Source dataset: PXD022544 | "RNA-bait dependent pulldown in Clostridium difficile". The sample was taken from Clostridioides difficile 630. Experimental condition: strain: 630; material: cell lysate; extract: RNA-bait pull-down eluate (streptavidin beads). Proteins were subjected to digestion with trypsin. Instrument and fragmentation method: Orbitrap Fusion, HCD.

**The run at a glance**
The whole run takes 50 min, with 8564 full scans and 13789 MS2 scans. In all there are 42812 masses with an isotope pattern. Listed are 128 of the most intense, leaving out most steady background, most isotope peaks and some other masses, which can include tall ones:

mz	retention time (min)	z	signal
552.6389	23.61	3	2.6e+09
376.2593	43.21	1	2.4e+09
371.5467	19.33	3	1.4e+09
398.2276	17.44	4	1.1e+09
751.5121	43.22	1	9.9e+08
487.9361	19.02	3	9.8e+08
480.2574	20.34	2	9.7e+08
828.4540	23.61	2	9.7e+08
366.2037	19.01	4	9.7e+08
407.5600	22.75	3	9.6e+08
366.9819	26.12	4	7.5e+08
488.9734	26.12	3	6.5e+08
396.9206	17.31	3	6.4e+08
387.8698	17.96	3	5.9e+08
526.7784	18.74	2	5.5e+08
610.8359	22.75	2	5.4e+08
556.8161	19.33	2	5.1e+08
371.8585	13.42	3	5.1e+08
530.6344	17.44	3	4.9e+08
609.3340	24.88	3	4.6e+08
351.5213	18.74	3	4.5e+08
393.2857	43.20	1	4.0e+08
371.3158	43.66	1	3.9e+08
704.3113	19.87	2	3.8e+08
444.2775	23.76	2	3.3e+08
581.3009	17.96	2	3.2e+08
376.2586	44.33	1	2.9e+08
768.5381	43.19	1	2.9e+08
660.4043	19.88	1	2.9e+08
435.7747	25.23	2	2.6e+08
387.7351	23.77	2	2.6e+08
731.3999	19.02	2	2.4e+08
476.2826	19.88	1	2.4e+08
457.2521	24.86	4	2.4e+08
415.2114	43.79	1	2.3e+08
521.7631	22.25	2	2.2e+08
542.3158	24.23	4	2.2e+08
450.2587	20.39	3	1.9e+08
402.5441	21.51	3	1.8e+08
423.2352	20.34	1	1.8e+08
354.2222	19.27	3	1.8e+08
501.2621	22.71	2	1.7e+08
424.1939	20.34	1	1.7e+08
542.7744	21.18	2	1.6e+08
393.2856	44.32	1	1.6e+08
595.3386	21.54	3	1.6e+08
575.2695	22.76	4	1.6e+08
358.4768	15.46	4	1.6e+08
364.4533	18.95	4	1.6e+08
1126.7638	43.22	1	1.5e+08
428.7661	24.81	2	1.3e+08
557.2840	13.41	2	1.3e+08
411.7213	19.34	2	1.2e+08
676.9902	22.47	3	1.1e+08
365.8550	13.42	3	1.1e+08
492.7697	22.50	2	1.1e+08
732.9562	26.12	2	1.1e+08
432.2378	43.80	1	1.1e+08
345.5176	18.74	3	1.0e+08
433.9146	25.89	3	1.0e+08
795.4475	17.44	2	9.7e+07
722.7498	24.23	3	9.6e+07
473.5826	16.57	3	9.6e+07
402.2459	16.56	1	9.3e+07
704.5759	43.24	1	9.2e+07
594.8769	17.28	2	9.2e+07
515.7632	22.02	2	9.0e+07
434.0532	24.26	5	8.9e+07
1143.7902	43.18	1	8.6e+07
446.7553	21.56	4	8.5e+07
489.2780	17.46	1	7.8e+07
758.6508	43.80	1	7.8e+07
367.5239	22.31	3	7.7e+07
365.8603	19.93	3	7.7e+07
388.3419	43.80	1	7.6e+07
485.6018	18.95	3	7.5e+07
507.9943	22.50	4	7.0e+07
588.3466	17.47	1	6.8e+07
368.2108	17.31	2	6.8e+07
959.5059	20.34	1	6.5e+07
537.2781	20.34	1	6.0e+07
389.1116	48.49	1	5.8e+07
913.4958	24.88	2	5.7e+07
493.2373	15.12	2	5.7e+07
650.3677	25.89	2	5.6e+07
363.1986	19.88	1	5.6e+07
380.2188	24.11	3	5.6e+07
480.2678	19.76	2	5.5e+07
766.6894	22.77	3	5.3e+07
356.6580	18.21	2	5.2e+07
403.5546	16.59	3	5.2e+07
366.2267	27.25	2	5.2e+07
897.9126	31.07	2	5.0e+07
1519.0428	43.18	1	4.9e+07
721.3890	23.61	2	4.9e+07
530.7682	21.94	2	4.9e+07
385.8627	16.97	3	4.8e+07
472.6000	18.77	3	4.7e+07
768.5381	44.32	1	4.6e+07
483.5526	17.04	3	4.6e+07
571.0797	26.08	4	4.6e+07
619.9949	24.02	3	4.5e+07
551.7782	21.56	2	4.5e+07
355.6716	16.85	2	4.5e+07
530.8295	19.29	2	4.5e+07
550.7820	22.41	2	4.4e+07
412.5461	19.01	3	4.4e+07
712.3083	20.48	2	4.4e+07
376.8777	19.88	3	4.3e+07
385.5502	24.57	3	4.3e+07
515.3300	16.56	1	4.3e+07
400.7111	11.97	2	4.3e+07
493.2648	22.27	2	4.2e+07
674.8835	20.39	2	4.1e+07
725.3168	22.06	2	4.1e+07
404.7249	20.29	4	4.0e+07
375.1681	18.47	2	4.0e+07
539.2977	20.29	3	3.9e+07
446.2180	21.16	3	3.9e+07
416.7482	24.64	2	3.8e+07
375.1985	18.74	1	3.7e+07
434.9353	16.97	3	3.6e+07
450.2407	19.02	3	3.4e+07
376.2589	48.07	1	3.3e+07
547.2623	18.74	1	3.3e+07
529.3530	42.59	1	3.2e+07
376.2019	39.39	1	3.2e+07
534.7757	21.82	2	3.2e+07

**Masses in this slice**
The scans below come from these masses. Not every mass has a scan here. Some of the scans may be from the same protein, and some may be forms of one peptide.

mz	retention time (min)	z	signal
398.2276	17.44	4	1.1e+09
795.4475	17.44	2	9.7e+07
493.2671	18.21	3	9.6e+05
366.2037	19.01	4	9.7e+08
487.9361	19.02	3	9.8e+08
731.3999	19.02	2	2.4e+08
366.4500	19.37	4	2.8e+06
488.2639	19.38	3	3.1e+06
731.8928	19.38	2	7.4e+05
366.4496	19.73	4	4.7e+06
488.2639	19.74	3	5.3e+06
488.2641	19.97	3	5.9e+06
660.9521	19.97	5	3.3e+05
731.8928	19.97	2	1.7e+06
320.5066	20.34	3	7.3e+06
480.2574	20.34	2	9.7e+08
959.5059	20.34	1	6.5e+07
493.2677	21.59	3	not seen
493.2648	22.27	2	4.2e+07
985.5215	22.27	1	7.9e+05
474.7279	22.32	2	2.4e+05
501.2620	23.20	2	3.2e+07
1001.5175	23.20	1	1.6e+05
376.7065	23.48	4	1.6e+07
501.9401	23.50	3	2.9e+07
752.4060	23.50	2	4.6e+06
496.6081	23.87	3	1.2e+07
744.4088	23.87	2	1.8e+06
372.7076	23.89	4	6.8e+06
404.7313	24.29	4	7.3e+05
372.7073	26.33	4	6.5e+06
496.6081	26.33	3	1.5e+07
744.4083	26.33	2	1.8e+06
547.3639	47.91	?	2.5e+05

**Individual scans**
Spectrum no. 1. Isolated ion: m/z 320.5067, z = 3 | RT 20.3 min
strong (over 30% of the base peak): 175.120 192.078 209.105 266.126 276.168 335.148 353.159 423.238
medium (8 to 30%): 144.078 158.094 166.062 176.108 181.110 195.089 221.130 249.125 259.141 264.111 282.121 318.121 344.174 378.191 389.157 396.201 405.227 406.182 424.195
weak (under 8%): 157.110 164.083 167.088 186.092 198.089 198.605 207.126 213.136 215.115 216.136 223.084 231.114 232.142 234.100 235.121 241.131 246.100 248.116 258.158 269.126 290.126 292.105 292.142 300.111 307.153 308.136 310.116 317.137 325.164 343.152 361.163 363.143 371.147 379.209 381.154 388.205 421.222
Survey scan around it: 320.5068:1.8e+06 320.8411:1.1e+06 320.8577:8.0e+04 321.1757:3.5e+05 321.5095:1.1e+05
Peak labels: 175.12 y_1 +R, 276.17 y_2 +T, 423.24 y_3 +F, 209.11 b_2 +AH, 266.13 b_3 +G, 353.16 b_4 +S, 424.20 b_5 +A, 157.11 y_1-H2O, 158.09 y_1-NH3, 258.16 y_2-H2O, 259.14 y_2-NH3, 405.23 y_3-H2O, 248.12 b_3-H2O, 335.15 b_4-H2O, 406.18 b_5-H2O, 181.11 a_2, 325.16 a_4, 396.20 a_5, 195.09 HG internal, 221.13 FT-CO internal, 231.11 FT-H2O internal, 249.13 FT internal, 264.11 HGS-H2O internal, 282.12 HGS internal
Best match: AHGSAIFTR (confident, 99%)

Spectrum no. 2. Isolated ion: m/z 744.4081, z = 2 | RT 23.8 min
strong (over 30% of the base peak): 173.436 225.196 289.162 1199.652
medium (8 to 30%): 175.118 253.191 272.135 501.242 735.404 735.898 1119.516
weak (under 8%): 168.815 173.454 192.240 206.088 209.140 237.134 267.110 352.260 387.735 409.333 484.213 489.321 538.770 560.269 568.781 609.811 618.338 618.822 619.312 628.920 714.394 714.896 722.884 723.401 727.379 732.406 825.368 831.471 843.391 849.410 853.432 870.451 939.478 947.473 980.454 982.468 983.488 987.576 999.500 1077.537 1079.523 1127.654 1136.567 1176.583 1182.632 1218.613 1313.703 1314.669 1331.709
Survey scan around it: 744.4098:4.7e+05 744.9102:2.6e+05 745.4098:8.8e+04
Peak labels: 175.12 y_1 +R, 289.16 y_2 +N, 501.24 y_4 +PD, 870.45 y_7 +NVR, 999.50 y_8 +E, 1136.57 y_9 +H, 568.78 y_9++, 253.19 b_2 +[Delta:H(2)C(2)]-LI, 352.26 b_3 +V, 489.32 b_4 +H, 732.41 b_6 +EN, 831.47 b_7 +V, 987.58 b_8 +R, 1199.65 b_10 +PD, 1313.70 b_11 +N, 272.14 y_2-NH3, 484.21 y_4-NH3, 853.43 y_7-NH3, 982.47 y_8-NH3, 1119.52 y_9-NH3, 560.27 y_9-NH3++, 1218.61 y_10-NH3, 609.81 y_10-NH3++, 714.39 b_6-H2O, 1182.63 b_10-NH3, 225.20 a_2, 735.40 p-H2O++, 735.90 p-NH3++, 209.14 VH-CO internal, 237.13 VH internal, 267.11 HE internal
Best match: [Delta:H(2)C(2)]-LIVHENVRPDNR (fairly confident, 90%)

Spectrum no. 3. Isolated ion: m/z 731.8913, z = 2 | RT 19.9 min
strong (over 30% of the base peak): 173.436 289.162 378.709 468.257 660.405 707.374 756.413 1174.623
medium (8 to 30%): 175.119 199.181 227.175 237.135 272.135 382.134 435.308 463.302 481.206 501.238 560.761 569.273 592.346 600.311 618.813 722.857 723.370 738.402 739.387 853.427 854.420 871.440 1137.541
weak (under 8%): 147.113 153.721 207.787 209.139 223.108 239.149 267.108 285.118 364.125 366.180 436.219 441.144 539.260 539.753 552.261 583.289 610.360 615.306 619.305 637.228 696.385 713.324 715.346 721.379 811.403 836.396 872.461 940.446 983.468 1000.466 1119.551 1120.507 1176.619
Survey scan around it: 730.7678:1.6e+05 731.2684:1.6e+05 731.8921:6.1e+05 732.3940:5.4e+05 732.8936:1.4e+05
Against scan 2, the neutral mass is about 25.03 Da lighter. Recurring here: that scan's y_1, y_2 and y_4. Moved by the same mass: scan 2's b_6 to 707.37, b_10 to 1174.62.
Peak labels: 175.12 y_1 +R, 289.16 y_2 +N, 501.24 y_4 +PD, 756.41 y_6 +VR, 378.71 y_6++, 871.44 y_7 +N[Deamidated], 436.22 y_7++, 1137.54 y_9 +HE, 569.27 y_9++, 618.81 y_10++ +V, 227.18 b_2 +LI, 463.30 b_4 +VH, 592.35 b_5 +E, 707.37 b_6 +N[Deamidated], 1174.62 b_10, 272.14 y_2-NH3, 738.40 y_6-H2O, 739.39 y_6-NH3, 853.43 y_7-H2O, 854.42 y_7-NH3, 1120.51 y_9-NH3, 560.76 y_9-NH3++, 199.18 a_2, 435.31 a_4, 209.14 VH-CO internal, 237.14 VH internal, 267.11 HE internal, 364.13 HEN[Deamidated]-H2O internal, 366.18 VHE internal, 382.13 HEN[Deamidated] internal, 468.26 N[Deamidated]VRP internal, 481.21 VHEN[Deamidated] internal
Best match: LIVHEN[Deamidated]VRPDNR (confident, 99%)

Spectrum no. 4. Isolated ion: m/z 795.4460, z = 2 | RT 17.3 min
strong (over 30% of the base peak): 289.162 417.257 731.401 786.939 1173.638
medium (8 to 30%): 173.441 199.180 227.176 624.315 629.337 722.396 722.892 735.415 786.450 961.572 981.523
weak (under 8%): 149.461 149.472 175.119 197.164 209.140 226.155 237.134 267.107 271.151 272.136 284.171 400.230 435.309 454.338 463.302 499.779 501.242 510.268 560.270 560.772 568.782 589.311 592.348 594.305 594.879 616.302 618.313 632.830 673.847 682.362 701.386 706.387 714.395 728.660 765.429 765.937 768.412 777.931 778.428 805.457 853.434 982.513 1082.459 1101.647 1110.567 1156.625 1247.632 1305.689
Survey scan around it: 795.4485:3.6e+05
Relative to scan 3, the neutral mass is about 127.11 Da heavier. The peaks in common include that scan's b_2, b_4 and b_5. Shifted by that mass, divided by the ion's charge: scan 3's y_7++ to 499.78 (y_8++ here), y_9++ to 632.83 (y_10++ here), y_10++ to 682.36 (y_11++ here).
Peak labels: 417.26 y_3 +NRK, 629.34 y_5 +PD, 499.78 y_8++ +NVR, 632.83 y_10++ +HE, 682.36 y_11++ +V, 227.18 b_2 +LI, 463.30 b_4 +VH, 592.35 b_5 +E, 706.39 b_6 +N, 805.46 b_7 +V, 1173.64 b_10 +RPD, 722.40 b_12++ +NR, 400.23 y_3-NH3, 768.41 y_6-NH3, 981.52 y_8-NH3, 1110.57 y_9-NH3, 1247.63 y_10-NH3, 624.32 y_10-NH3++, 673.85 y_11-NH3++, 199.18 a_2, 435.31 a_4, 786.45 p-H2O++, 786.94 p-NH3++, 209.14 VH-CO internal, 237.13 VH internal, 267.11 HE internal, 271.15 NR internal
Best match: LIVHENVRPDNRK (confident, 99%)

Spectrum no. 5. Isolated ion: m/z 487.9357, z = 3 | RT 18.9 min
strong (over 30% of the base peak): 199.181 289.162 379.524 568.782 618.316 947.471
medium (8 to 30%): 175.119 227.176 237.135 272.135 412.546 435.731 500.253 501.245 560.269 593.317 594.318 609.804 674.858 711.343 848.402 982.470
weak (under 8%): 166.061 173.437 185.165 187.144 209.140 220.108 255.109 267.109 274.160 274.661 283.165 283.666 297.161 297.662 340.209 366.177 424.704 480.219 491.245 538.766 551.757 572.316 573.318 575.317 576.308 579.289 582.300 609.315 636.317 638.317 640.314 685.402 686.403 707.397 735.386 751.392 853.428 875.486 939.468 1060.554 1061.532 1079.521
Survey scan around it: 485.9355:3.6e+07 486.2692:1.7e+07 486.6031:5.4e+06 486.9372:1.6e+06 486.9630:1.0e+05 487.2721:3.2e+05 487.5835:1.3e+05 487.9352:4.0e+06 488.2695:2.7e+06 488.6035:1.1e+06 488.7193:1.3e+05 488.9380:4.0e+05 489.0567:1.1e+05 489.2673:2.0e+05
Compared with scan 3, this peptide measures about 0.98 Da lighter. Shared peaks include that scan's b_2, y_1, y_2 and y_4. Shifted by that mass, divided by the ion's charge: scan 3's y_7++ to 435.73, y_9++ to 568.78, y_10++ to 618.32.
Peak labels: 175.12 y_1 +R, 289.16 y_2 +N, 501.25 y_4 +PD, 435.73 y_7++ +NVR, 500.25 y_8++ +E, 568.78 y_9++ +H, 379.52 y_9+++, 618.32 y_10++ +V, 412.55 y_10+++, 674.86 y_11++ +I, 227.18 b_2 +LI, 272.14 y_2-NH3, 640.31 y_5-NH3, 853.43 y_7-NH3, 982.47 y_8-NH3, 491.25 y_8-H2O++, 560.27 y_9-NH3++, 609.32 y_10-H2O++, 609.80 y_10-NH3++, 199.18 a_2, 209.14 VH-CO internal, 237.14 VH internal, 267.11 HE internal, 366.18 VHE internal, 480.22 VHEN internal
Best match: LIVHENVRPDNR (confident, 99%)

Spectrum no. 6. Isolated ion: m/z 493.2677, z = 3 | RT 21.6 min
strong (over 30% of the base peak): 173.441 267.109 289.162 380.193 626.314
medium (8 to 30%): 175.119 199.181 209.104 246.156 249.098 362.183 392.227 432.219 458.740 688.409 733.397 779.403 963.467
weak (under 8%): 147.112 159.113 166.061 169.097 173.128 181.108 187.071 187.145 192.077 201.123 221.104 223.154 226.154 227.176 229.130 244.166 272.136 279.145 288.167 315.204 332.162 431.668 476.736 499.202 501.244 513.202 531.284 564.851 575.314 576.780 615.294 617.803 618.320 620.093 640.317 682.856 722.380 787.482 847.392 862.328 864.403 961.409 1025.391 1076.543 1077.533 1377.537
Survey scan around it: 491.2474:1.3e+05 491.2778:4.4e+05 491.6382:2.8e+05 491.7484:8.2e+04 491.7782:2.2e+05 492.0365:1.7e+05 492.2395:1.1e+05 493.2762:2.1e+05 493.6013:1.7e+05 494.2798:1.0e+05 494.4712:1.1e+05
Relative to scan 5, this peptide measures about 16.00 Da heavier. Shared peaks include that scan's b_2, y_1, y_2 and y_4. Shifted by that mass, divided by the ion's charge: that scan's y_9++ to 576.78, y_10++ to 626.31, y_11++ to 682.86.
Peak labels: 175.12 y_1 +R, 289.16 y_2 +N, 501.24 y_4 +PD, 576.78 y_9++, 626.31 y_10++ +V, 682.86 y_11++ +I, 227.18 b_2 +LI, 722.38 b_6, 272.14 y_2-NH3, 640.32 y_5-NH3, 617.80 y_10-NH3++, 199.18 a_2
Best match: LIVH[Oxidation]ENVRPDNR (leaning, 70%)

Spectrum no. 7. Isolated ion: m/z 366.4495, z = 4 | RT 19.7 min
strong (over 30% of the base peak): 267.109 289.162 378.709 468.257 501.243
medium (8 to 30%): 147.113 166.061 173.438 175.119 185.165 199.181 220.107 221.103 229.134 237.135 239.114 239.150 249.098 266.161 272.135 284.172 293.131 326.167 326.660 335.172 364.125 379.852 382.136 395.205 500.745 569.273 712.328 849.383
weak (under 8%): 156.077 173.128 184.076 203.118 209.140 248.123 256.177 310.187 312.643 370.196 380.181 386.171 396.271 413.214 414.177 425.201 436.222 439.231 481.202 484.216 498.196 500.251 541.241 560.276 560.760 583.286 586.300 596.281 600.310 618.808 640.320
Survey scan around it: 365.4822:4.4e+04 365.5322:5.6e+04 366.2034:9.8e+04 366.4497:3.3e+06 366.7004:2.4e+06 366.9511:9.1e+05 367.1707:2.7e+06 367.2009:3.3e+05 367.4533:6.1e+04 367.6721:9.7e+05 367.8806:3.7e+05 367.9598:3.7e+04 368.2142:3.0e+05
The same neutral mass as scan 3, in a different charge state and at about the same time. Recurring here: scan 3's y_1, y_2, y_4, y_6++, y_7++, y_9++ and y_10++.
Peak labels: 175.12 y_1 +R, 289.16 y_2 +N, 501.24 y_4 +PD, 378.71 y_6++ +VR, 436.22 y_7++ +N[Deamidated], 500.75 y_8++ +E, 569.27 y_9++ +H, 379.85 y_9+++, 618.81 y_10++ +V, 272.14 y_2-NH3, 484.22 y_4-NH3, 640.32 y_5-NH3, 370.20 y_6-NH3++, 560.76 y_9-NH3++, 199.18 a_2, 209.14 VH-CO internal, 237.14 VH internal, 239.11 HE-CO internal, 249.10 HE-H2O internal, 256.18 VR internal, 267.11 HE internal, 364.13 HEN[Deamidated]-H2O internal, 382.14 HEN[Deamidated] internal, 468.26 N[Deamidated]VRP internal, 481.20 VHEN[Deamidated] internal
Best match: LIVHEN[Deamidated]VRPDNR (confident, 99%)

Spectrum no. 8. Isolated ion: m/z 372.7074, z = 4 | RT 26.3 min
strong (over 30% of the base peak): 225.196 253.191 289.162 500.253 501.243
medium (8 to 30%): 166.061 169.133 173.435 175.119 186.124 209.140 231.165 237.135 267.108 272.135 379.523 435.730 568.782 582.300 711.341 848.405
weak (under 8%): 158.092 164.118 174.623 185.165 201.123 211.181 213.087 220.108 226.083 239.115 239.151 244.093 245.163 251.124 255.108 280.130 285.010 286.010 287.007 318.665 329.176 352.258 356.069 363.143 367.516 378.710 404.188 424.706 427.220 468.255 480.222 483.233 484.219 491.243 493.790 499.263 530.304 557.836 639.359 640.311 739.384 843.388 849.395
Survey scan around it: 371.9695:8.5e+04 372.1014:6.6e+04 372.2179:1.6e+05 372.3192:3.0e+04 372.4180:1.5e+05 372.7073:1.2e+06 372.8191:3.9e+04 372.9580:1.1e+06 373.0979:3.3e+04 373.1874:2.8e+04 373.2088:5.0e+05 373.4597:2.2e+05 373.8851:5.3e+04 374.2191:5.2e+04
Same neutral mass as scan 2, at another charge, but 2 min later. Recurring here: scan 2's b_2, b_3, y_1, y_2, y_4 and y_9++.
Peak labels: 175.12 y_1 +R, 289.16 y_2 +N, 404.19 y_3 +D, 501.24 y_4 +P, 251.12 y_4++, 329.18 y_5++ +R, 378.71 y_6++ +V, 435.73 y_7++ +N, 500.25 y_8++ +E, 568.78 y_9++ +H, 379.52 y_9+++, 253.19 b_2 +[Delta:H(2)C(2)]-LI, 352.26 b_3 +V, 245.16 b_4++ +H, 158.09 y_1-NH3, 272.14 y_2-NH3, 483.23 y_4-H2O, 484.22 y_4-NH3, 640.31 y_5-NH3, 739.38 y_6-NH3, 427.22 y_7-NH3++, 491.24 y_8-H2O++, 225.20 a_2, 209.14 VH-CO internal, 213.09 PD internal, 226.08 EN-H2O internal, 237.14 VH internal, 239.12 HE-CO internal, 244.09 EN internal, 267.11 HE internal, 468.26 VRPD internal, 480.22 VHEN internal, 499.26 ENVR internal
Best match: [Delta:H(2)C(2)]-LIVHENVRPDNR (fairly confident, 85%)

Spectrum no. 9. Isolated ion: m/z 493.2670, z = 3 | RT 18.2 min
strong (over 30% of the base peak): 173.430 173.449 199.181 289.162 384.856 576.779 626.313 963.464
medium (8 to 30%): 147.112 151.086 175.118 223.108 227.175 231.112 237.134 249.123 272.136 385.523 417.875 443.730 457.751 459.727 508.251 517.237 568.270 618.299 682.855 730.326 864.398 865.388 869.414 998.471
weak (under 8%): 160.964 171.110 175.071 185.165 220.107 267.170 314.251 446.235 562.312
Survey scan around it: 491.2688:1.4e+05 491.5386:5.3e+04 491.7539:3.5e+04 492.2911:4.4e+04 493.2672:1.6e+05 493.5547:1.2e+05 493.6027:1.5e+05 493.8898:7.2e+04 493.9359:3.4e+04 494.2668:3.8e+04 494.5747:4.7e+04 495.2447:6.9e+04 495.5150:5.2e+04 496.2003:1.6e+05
Against scan 5, this peptide measures about 15.99 Da heavier. Recurring here: scan 5's b_2, y_1 and y_2. Shifted by that mass, divided by the ion's charge: that scan's y_4 to 517.24, y_7++ to 443.73, y_8++ to 508.25, y_9++ to 576.78, y_9+++ to 384.86.
Peak labels: 175.12 y_1 +R, 289.16 y_2 +N, 517.24 y_4 +P[Oxidation]D, 443.73 y_7++ +NVR, 508.25 y_8++ +E, 576.78 y_9++ +H, 384.86 y_9+++, 626.31 y_10++ +V, 417.88 y_10+++, 682.86 y_11++ +I, 227.18 b_2 +LI, 272.14 y_2-NH3, 869.41 y_7-NH3, 998.47 y_8-NH3, 568.27 y_9-NH3++, 199.18 a_2, 237.13 VH internal
Best match: LIVHENVRP[Oxidation]DNR (leaning, 75%)

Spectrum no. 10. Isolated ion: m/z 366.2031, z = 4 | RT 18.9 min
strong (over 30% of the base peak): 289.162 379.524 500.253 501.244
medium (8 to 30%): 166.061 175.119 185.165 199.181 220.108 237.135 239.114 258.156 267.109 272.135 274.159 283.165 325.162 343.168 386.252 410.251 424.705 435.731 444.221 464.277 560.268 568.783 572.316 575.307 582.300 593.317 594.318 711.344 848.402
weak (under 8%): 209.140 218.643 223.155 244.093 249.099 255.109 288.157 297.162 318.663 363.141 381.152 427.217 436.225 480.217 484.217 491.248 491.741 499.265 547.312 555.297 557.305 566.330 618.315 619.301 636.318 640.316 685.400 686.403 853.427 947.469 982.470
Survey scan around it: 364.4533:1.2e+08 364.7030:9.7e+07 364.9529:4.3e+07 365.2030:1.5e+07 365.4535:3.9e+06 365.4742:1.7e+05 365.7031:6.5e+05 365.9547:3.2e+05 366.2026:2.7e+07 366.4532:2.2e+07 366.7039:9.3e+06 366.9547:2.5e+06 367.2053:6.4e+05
Same neutral mass as scan 5, in a different charge state and at about the same time. Recurring here: that scan's y_1, y_2, y_4, y_7++, y_8++, y_9++, y_9+++ and y_10++.
Peak labels: 175.12 y_1 +R, 289.16 y_2 +N, 501.24 y_4 +PD, 435.73 y_7++ +NVR, 500.25 y_8++ +E, 568.78 y_9++ +H, 379.52 y_9+++, 618.32 y_10++ +V, 272.14 y_2-NH3, 484.22 y_4-NH3, 640.32 y_5-NH3, 853.43 y_7-NH3, 427.22 y_7-NH3++, 982.47 y_8-NH3, 491.25 y_8-H2O++, 491.74 y_8-NH3++, 560.27 y_9-NH3++, 199.18 a_2, 209.14 VH-CO internal, 237.14 VH internal, 239.11 HE-CO internal, 244.09 EN internal, 249.10 HE-H2O internal, 267.11 HE internal, 363.14 HEN-H2O internal, 381.15 HEN internal, 499.27 ENVR internal
Best match: LIVHENVRPDNR (confident, 99%)

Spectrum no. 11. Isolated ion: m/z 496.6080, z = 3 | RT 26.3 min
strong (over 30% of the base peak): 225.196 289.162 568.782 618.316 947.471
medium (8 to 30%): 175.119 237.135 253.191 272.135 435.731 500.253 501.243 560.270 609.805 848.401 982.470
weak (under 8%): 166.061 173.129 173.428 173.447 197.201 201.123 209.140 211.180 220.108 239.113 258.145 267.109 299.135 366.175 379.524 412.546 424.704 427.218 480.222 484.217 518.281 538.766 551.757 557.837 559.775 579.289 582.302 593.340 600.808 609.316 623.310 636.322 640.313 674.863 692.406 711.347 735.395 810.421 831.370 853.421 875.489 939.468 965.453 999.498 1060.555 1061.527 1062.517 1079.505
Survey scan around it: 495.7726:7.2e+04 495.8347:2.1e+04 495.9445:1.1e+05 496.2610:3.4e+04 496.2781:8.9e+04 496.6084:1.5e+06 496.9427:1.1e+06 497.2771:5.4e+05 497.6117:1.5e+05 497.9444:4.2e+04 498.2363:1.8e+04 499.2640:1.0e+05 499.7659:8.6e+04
Same neutral mass as scan 2, at another charge, but 2 min later. The peaks in common include scan 2's b_2, y_1, y_2, y_4, y_8 and y_9++.
Peak labels: 175.12 y_1 +R, 289.16 y_2 +N, 501.24 y_4 +PD, 435.73 y_7++ +NVR, 999.50 y_8 +E, 500.25 y_8++, 568.78 y_9++ +H, 379.52 y_9+++, 618.32 y_10++ +V, 412.55 y_10+++, 674.86 y_11++ +I, 253.19 b_2 +[Delta:H(2)C(2)]-LI, 272.14 y_2-NH3, 484.22 y_4-NH3, 640.31 y_5-NH3, 853.42 y_7-NH3, 427.22 y_7-NH3++, 982.47 y_8-NH3, 559.78 y_9-H2O++, 560.27 y_9-NH3++, 609.32 y_10-H2O++, 609.81 y_10-NH3++, 225.20 a_2, 209.14 VH-CO internal, 237.14 VH internal, 239.11 HE-CO internal, 267.11 HE internal, 366.18 VHE internal, 480.22 VHEN internal
Best match: [Delta:H(2)C(2)]-LIVHENVRPDNR (fairly confident, 85%)

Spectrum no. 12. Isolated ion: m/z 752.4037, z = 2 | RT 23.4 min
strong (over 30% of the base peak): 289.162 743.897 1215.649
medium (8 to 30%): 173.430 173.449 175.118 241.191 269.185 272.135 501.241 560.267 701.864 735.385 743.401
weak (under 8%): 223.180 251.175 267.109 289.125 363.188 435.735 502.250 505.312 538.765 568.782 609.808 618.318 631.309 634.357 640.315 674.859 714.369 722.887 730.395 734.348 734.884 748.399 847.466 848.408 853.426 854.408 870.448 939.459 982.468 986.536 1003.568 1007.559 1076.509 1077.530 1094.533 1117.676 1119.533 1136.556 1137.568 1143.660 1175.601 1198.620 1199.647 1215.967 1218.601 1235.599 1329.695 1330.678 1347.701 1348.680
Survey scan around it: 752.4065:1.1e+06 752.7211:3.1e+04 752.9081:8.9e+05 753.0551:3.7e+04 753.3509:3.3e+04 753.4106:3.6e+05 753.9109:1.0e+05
Compared with scan 5, this peptide measures about 42.01 Da heavier. Recurring here: that scan's y_1, y_2, y_4, y_7++, y_9++, y_10++ and y_11++. Shifted by that mass: that scan's b_2 to 269.19.
Peak labels: 175.12 y_1 +R, 289.16 y_2 +N, 501.24 y_4 +PD, 870.45 y_7 +NVR, 435.74 y_7++, 1136.56 y_9 +HE, 568.78 y_9++, 618.32 y_10++ +V, 674.86 y_11++ +I, 269.19 b_2 +[Acetyl]-LI, 505.31 b_4 +VH, 634.36 b_5 +E, 748.40 b_6 +N, 847.47 b_7 +V, 1003.57 b_8 +R, 1215.65 b_10 +PD, 1329.70 b_11 +N, 272.14 y_2-NH3, 640.32 y_5-NH3, 853.43 y_7-NH3, 982.47 y_8-NH3, 1119.53 y_9-NH3, 560.27 y_9-NH3++, 1218.60 y_10-NH3, 609.81 y_10-NH3++, 251.18 b_2-H2O, 730.40 b_6-H2O, 986.54 b_8-NH3, 1198.62 b_10-NH3, 241.19 a_2, 743.40 p-H2O++, 743.90 p-NH3++, 267.11 HE internal, 1137.57 y_9 isotope
Best match: [Acetyl]-LIVHENVRPDNR (fairly confident, 85%)

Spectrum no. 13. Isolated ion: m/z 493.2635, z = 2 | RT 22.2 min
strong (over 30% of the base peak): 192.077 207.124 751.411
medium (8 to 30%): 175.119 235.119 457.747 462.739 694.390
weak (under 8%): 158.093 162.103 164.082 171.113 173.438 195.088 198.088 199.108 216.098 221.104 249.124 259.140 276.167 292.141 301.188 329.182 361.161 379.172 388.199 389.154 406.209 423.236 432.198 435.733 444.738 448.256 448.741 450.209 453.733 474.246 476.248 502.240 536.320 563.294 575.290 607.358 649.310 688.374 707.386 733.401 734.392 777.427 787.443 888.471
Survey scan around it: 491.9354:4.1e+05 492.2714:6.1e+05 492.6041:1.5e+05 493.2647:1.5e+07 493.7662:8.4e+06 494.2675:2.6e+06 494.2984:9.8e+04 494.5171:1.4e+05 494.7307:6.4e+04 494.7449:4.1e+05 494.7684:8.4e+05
Against scan 1, this peptide measures about 26.01 Da heavier. The peaks in common include that scan's y_1, y_2 and y_3. Shifted by that mass: scan 1's b_2 to 235.12, b_3 to 292.14, b_4 to 379.17, b_5 to 450.21.
Peak labels: 175.12 y_1 +R, 276.17 y_2 +T, 423.24 y_3 +F, 536.32 y_4 +I, 607.36 y_5 +A, 694.39 y_6 +S, 751.41 y_7 +G, 888.47 y_8 +H, 444.74 y_8++, 235.12 b_2 +[Delta:H(2)C(2)]-AH, 292.14 b_3 +G, 379.17 b_4 +S, 450.21 b_5 +A, 563.29 b_6 +I, 406.21 b_8++ +FT, 158.09 y_1-NH3, 259.14 y_2-NH3, 733.40 y_7-H2O, 435.73 y_8-H2O++, 361.16 b_4-H2O, 432.20 b_5-H2O, 207.12 a_2, 195.09 HG internal, 198.09 GSA-H2O internal, 216.10 GSA internal, 249.12 FT internal, 329.18 GSAI internal
Best match: [Delta:H(2)C(2)]-AHGSAIFTR (fairly confident, 85%)

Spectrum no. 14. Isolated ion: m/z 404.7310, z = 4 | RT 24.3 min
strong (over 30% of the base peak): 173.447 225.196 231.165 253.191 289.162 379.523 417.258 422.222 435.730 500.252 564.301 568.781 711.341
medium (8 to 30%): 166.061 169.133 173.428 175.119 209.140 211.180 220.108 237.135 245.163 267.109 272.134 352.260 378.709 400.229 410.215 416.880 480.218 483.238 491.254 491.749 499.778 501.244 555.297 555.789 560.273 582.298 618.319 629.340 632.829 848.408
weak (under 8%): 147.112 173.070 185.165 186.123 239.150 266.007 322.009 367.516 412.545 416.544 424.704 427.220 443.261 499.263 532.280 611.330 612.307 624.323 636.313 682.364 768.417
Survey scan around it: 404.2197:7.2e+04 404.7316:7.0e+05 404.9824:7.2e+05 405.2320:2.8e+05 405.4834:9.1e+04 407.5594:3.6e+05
Against scan 4, the neutral mass is about 26.02 Da heavier. Shared peaks include that scan's y_3, y_5, y_8++, y_10++ and y_11++. Moved by the same mass: scan 4's b_2 to 253.19.
Peak labels: 147.11 y_1 +K, 417.26 y_3 +NR, 532.28 y_4 +D, 629.34 y_5 +P, 499.78 y_8++ +NVR, 564.30 y_9++ +E, 632.83 y_10++ +H, 422.22 y_10+++, 682.36 y_11++ +V, 253.19 b_2 +[Delta:H(2)C(2)]-LI, 352.26 b_3 +V, 245.16 b_4++ +H, 611.33 y_5-H2O, 612.31 y_5-NH3, 768.42 y_6-NH3, 555.30 y_9-H2O++, 555.79 y_9-NH3++, 225.20 a_2, 400.23 p-H2O++++, 480.22 VHEN internal, 499.26 ENVR internal
Best match: [Delta:H(2)C(2)]-LIVHENVRPDNRK (leaning, 80%)

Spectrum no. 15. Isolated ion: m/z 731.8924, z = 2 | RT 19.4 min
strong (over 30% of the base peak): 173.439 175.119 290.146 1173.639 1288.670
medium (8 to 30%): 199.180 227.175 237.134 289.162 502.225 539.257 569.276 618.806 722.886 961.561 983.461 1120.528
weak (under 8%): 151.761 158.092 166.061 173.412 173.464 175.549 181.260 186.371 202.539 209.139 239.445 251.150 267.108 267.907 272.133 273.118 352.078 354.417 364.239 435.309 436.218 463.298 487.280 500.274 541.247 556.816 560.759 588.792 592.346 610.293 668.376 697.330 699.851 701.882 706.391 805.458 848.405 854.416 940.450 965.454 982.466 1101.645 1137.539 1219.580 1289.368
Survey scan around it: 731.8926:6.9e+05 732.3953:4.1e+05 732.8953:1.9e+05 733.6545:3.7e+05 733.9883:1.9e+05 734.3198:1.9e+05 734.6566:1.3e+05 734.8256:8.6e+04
Same neutral mass as scan 7, at another charge and at about the same time. A modification may sit on another residue here, which would move the fragments between the two sites. Recurring here: that scan's y_1, y_7++, y_9++ and y_10++.
Peak labels: 175.12 y_1 +R, 290.15 y_2 +N[Deamidated], 502.23 y_4 +PD, 436.22 y_7++ +NVR, 1137.54 y_9 +HE, 569.28 y_9++, 618.81 y_10++ +V, 227.18 b_2 +LI, 463.30 b_4 +VH, 592.35 b_5 +E, 706.39 b_6 +N, 805.46 b_7 +V, 961.56 b_8 +R, 1173.64 b_10 +PD, 1288.67 b_11 +N[Deamidated], 158.09 y_1-NH3, 272.13 y_2-H2O, 273.12 y_2-NH3, 854.42 y_7-NH3, 982.47 y_8-H2O, 983.46 y_8-NH3, 560.76 y_9-NH3++, 1219.58 y_10-NH3, 610.29 y_10-NH3++, 199.18 a_2, 435.31 a_4, 722.89 p-H2O++, 209.14 VH-CO internal, 237.13 VH internal, 267.11 HE internal
Best match: LIVHENVRPDN[Deamidated]R (confident, 99%)

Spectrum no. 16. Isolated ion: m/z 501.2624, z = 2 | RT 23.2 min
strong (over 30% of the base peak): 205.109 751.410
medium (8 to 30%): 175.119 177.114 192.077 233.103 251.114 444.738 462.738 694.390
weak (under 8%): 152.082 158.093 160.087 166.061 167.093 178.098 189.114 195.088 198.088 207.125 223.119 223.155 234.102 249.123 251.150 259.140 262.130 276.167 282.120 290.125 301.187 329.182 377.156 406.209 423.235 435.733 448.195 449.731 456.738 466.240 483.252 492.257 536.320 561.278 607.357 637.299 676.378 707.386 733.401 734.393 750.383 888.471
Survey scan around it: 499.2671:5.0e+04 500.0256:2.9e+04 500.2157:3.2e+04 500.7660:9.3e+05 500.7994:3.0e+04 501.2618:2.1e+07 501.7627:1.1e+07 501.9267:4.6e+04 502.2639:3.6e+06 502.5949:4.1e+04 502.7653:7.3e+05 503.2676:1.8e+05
Relative to scan 1, the neutral mass is about 42.01 Da heavier. Recurring here: that scan's y_1, y_2 and y_3. Moved by the same mass: that scan's b_2 to 251.11.
Peak labels: 175.12 y_1 +R, 276.17 y_2 +T, 423.24 y_3 +F, 536.32 y_4 +I, 607.36 y_5 +A, 694.39 y_6 +S, 751.41 y_7 +G, 888.47 y_8 +H, 444.74 y_8++, 251.11 b_2 +[Acetyl]-AH, 198.09 b_4++ +GS, 158.09 y_1-NH3, 259.14 y_2-NH3, 406.21 y_3-NH3, 676.38 y_6-H2O, 733.40 y_7-H2O, 435.73 y_8-H2O++, 233.10 b_2-H2O, 290.13 b_3-H2O, 377.16 b_4-H2O, 448.20 b_5-H2O, 561.28 b_6-H2O, 223.12 a_2, 492.26 p-H2O++, 167.09 HG-CO internal, 195.09 HG internal, 249.12 FT internal, 282.12 HGS internal, 329.18 GSAI internal
Best match: [Acetyl]-AHGSAIFTR (fairly confident, 90%)

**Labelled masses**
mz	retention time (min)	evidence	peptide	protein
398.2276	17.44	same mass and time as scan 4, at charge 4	LIVHENVRPDNRK	pnp
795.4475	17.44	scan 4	LIVHENVRPDNRK	pnp
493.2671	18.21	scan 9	LIVHENVRP[Oxidation]DNR (uncertain)	pnp, if the peptide is right
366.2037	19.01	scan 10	LIVHENVRPDNR	pnp
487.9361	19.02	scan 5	LIVHENVRPDNR	pnp
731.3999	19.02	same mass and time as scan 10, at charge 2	LIVHENVRPDNR	pnp
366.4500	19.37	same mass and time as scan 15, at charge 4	LIVHENVRPDN[Deamidated]R	pnp
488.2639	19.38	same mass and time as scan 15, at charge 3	LIVHENVRPDN[Deamidated]R	pnp
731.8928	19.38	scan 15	LIVHENVRPDN[Deamidated]R	pnp
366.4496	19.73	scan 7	LIVHEN[Deamidated]VRPDNR	pnp
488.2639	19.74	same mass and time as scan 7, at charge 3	LIVHEN[Deamidated]VRPDNR	pnp
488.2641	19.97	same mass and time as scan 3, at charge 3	LIVHEN[Deamidated]VRPDNR	pnp
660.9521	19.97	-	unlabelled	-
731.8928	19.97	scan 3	LIVHEN[Deamidated]VRPDNR	pnp
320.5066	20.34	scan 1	AHGSAIFTR	pnp
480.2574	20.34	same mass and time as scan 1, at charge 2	AHGSAIFTR	pnp
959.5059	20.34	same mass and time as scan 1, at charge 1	AHGSAIFTR	pnp
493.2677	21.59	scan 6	LIVH[Oxidation]ENVRPDNR (uncertain)	pnp, if the peptide is right
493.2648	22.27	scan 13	[Delta:H(2)C(2)]-AHGSAIFTR	pnp
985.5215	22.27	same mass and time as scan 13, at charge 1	[Delta:H(2)C(2)]-AHGSAIFTR	pnp
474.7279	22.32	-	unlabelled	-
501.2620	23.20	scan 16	[Acetyl]-AHGSAIFTR	pnp
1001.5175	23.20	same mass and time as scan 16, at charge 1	[Acetyl]-AHGSAIFTR	pnp
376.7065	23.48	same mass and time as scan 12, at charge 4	[Acetyl]-LIVHENVRPDNR	pnp
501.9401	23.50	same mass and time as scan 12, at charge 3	[Acetyl]-LIVHENVRPDNR	pnp
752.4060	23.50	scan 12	[Acetyl]-LIVHENVRPDNR	pnp
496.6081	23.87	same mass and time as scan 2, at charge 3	[Delta:H(2)C(2)]-LIVHENVRPDNR	pnp
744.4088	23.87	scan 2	[Delta:H(2)C(2)]-LIVHENVRPDNR	pnp
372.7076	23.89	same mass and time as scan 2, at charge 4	[Delta:H(2)C(2)]-LIVHENVRPDNR	pnp
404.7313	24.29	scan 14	[Delta:H(2)C(2)]-LIVHENVRPDNRK (uncertain)	pnp, if the peptide is right
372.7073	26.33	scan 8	[Delta:H(2)C(2)]-LIVHENVRPDNR	pnp
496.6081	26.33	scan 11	[Delta:H(2)C(2)]-LIVHENVRPDNR	pnp
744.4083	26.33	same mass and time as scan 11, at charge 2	[Delta:H(2)C(2)]-LIVHENVRPDNR	pnp
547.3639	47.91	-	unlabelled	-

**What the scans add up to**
- Scans 1, 2, 3, 4, 5, 7, 8, 10, 11, 12, 13, 15 and 16: 3 peptides of Polyribonucleotide nucleotidyltransferase (pnp, Q18BI4). These scans cover residues 310-322 and 339-347 of its 703 residues. Scans 6, 9 and 14 may belong here too.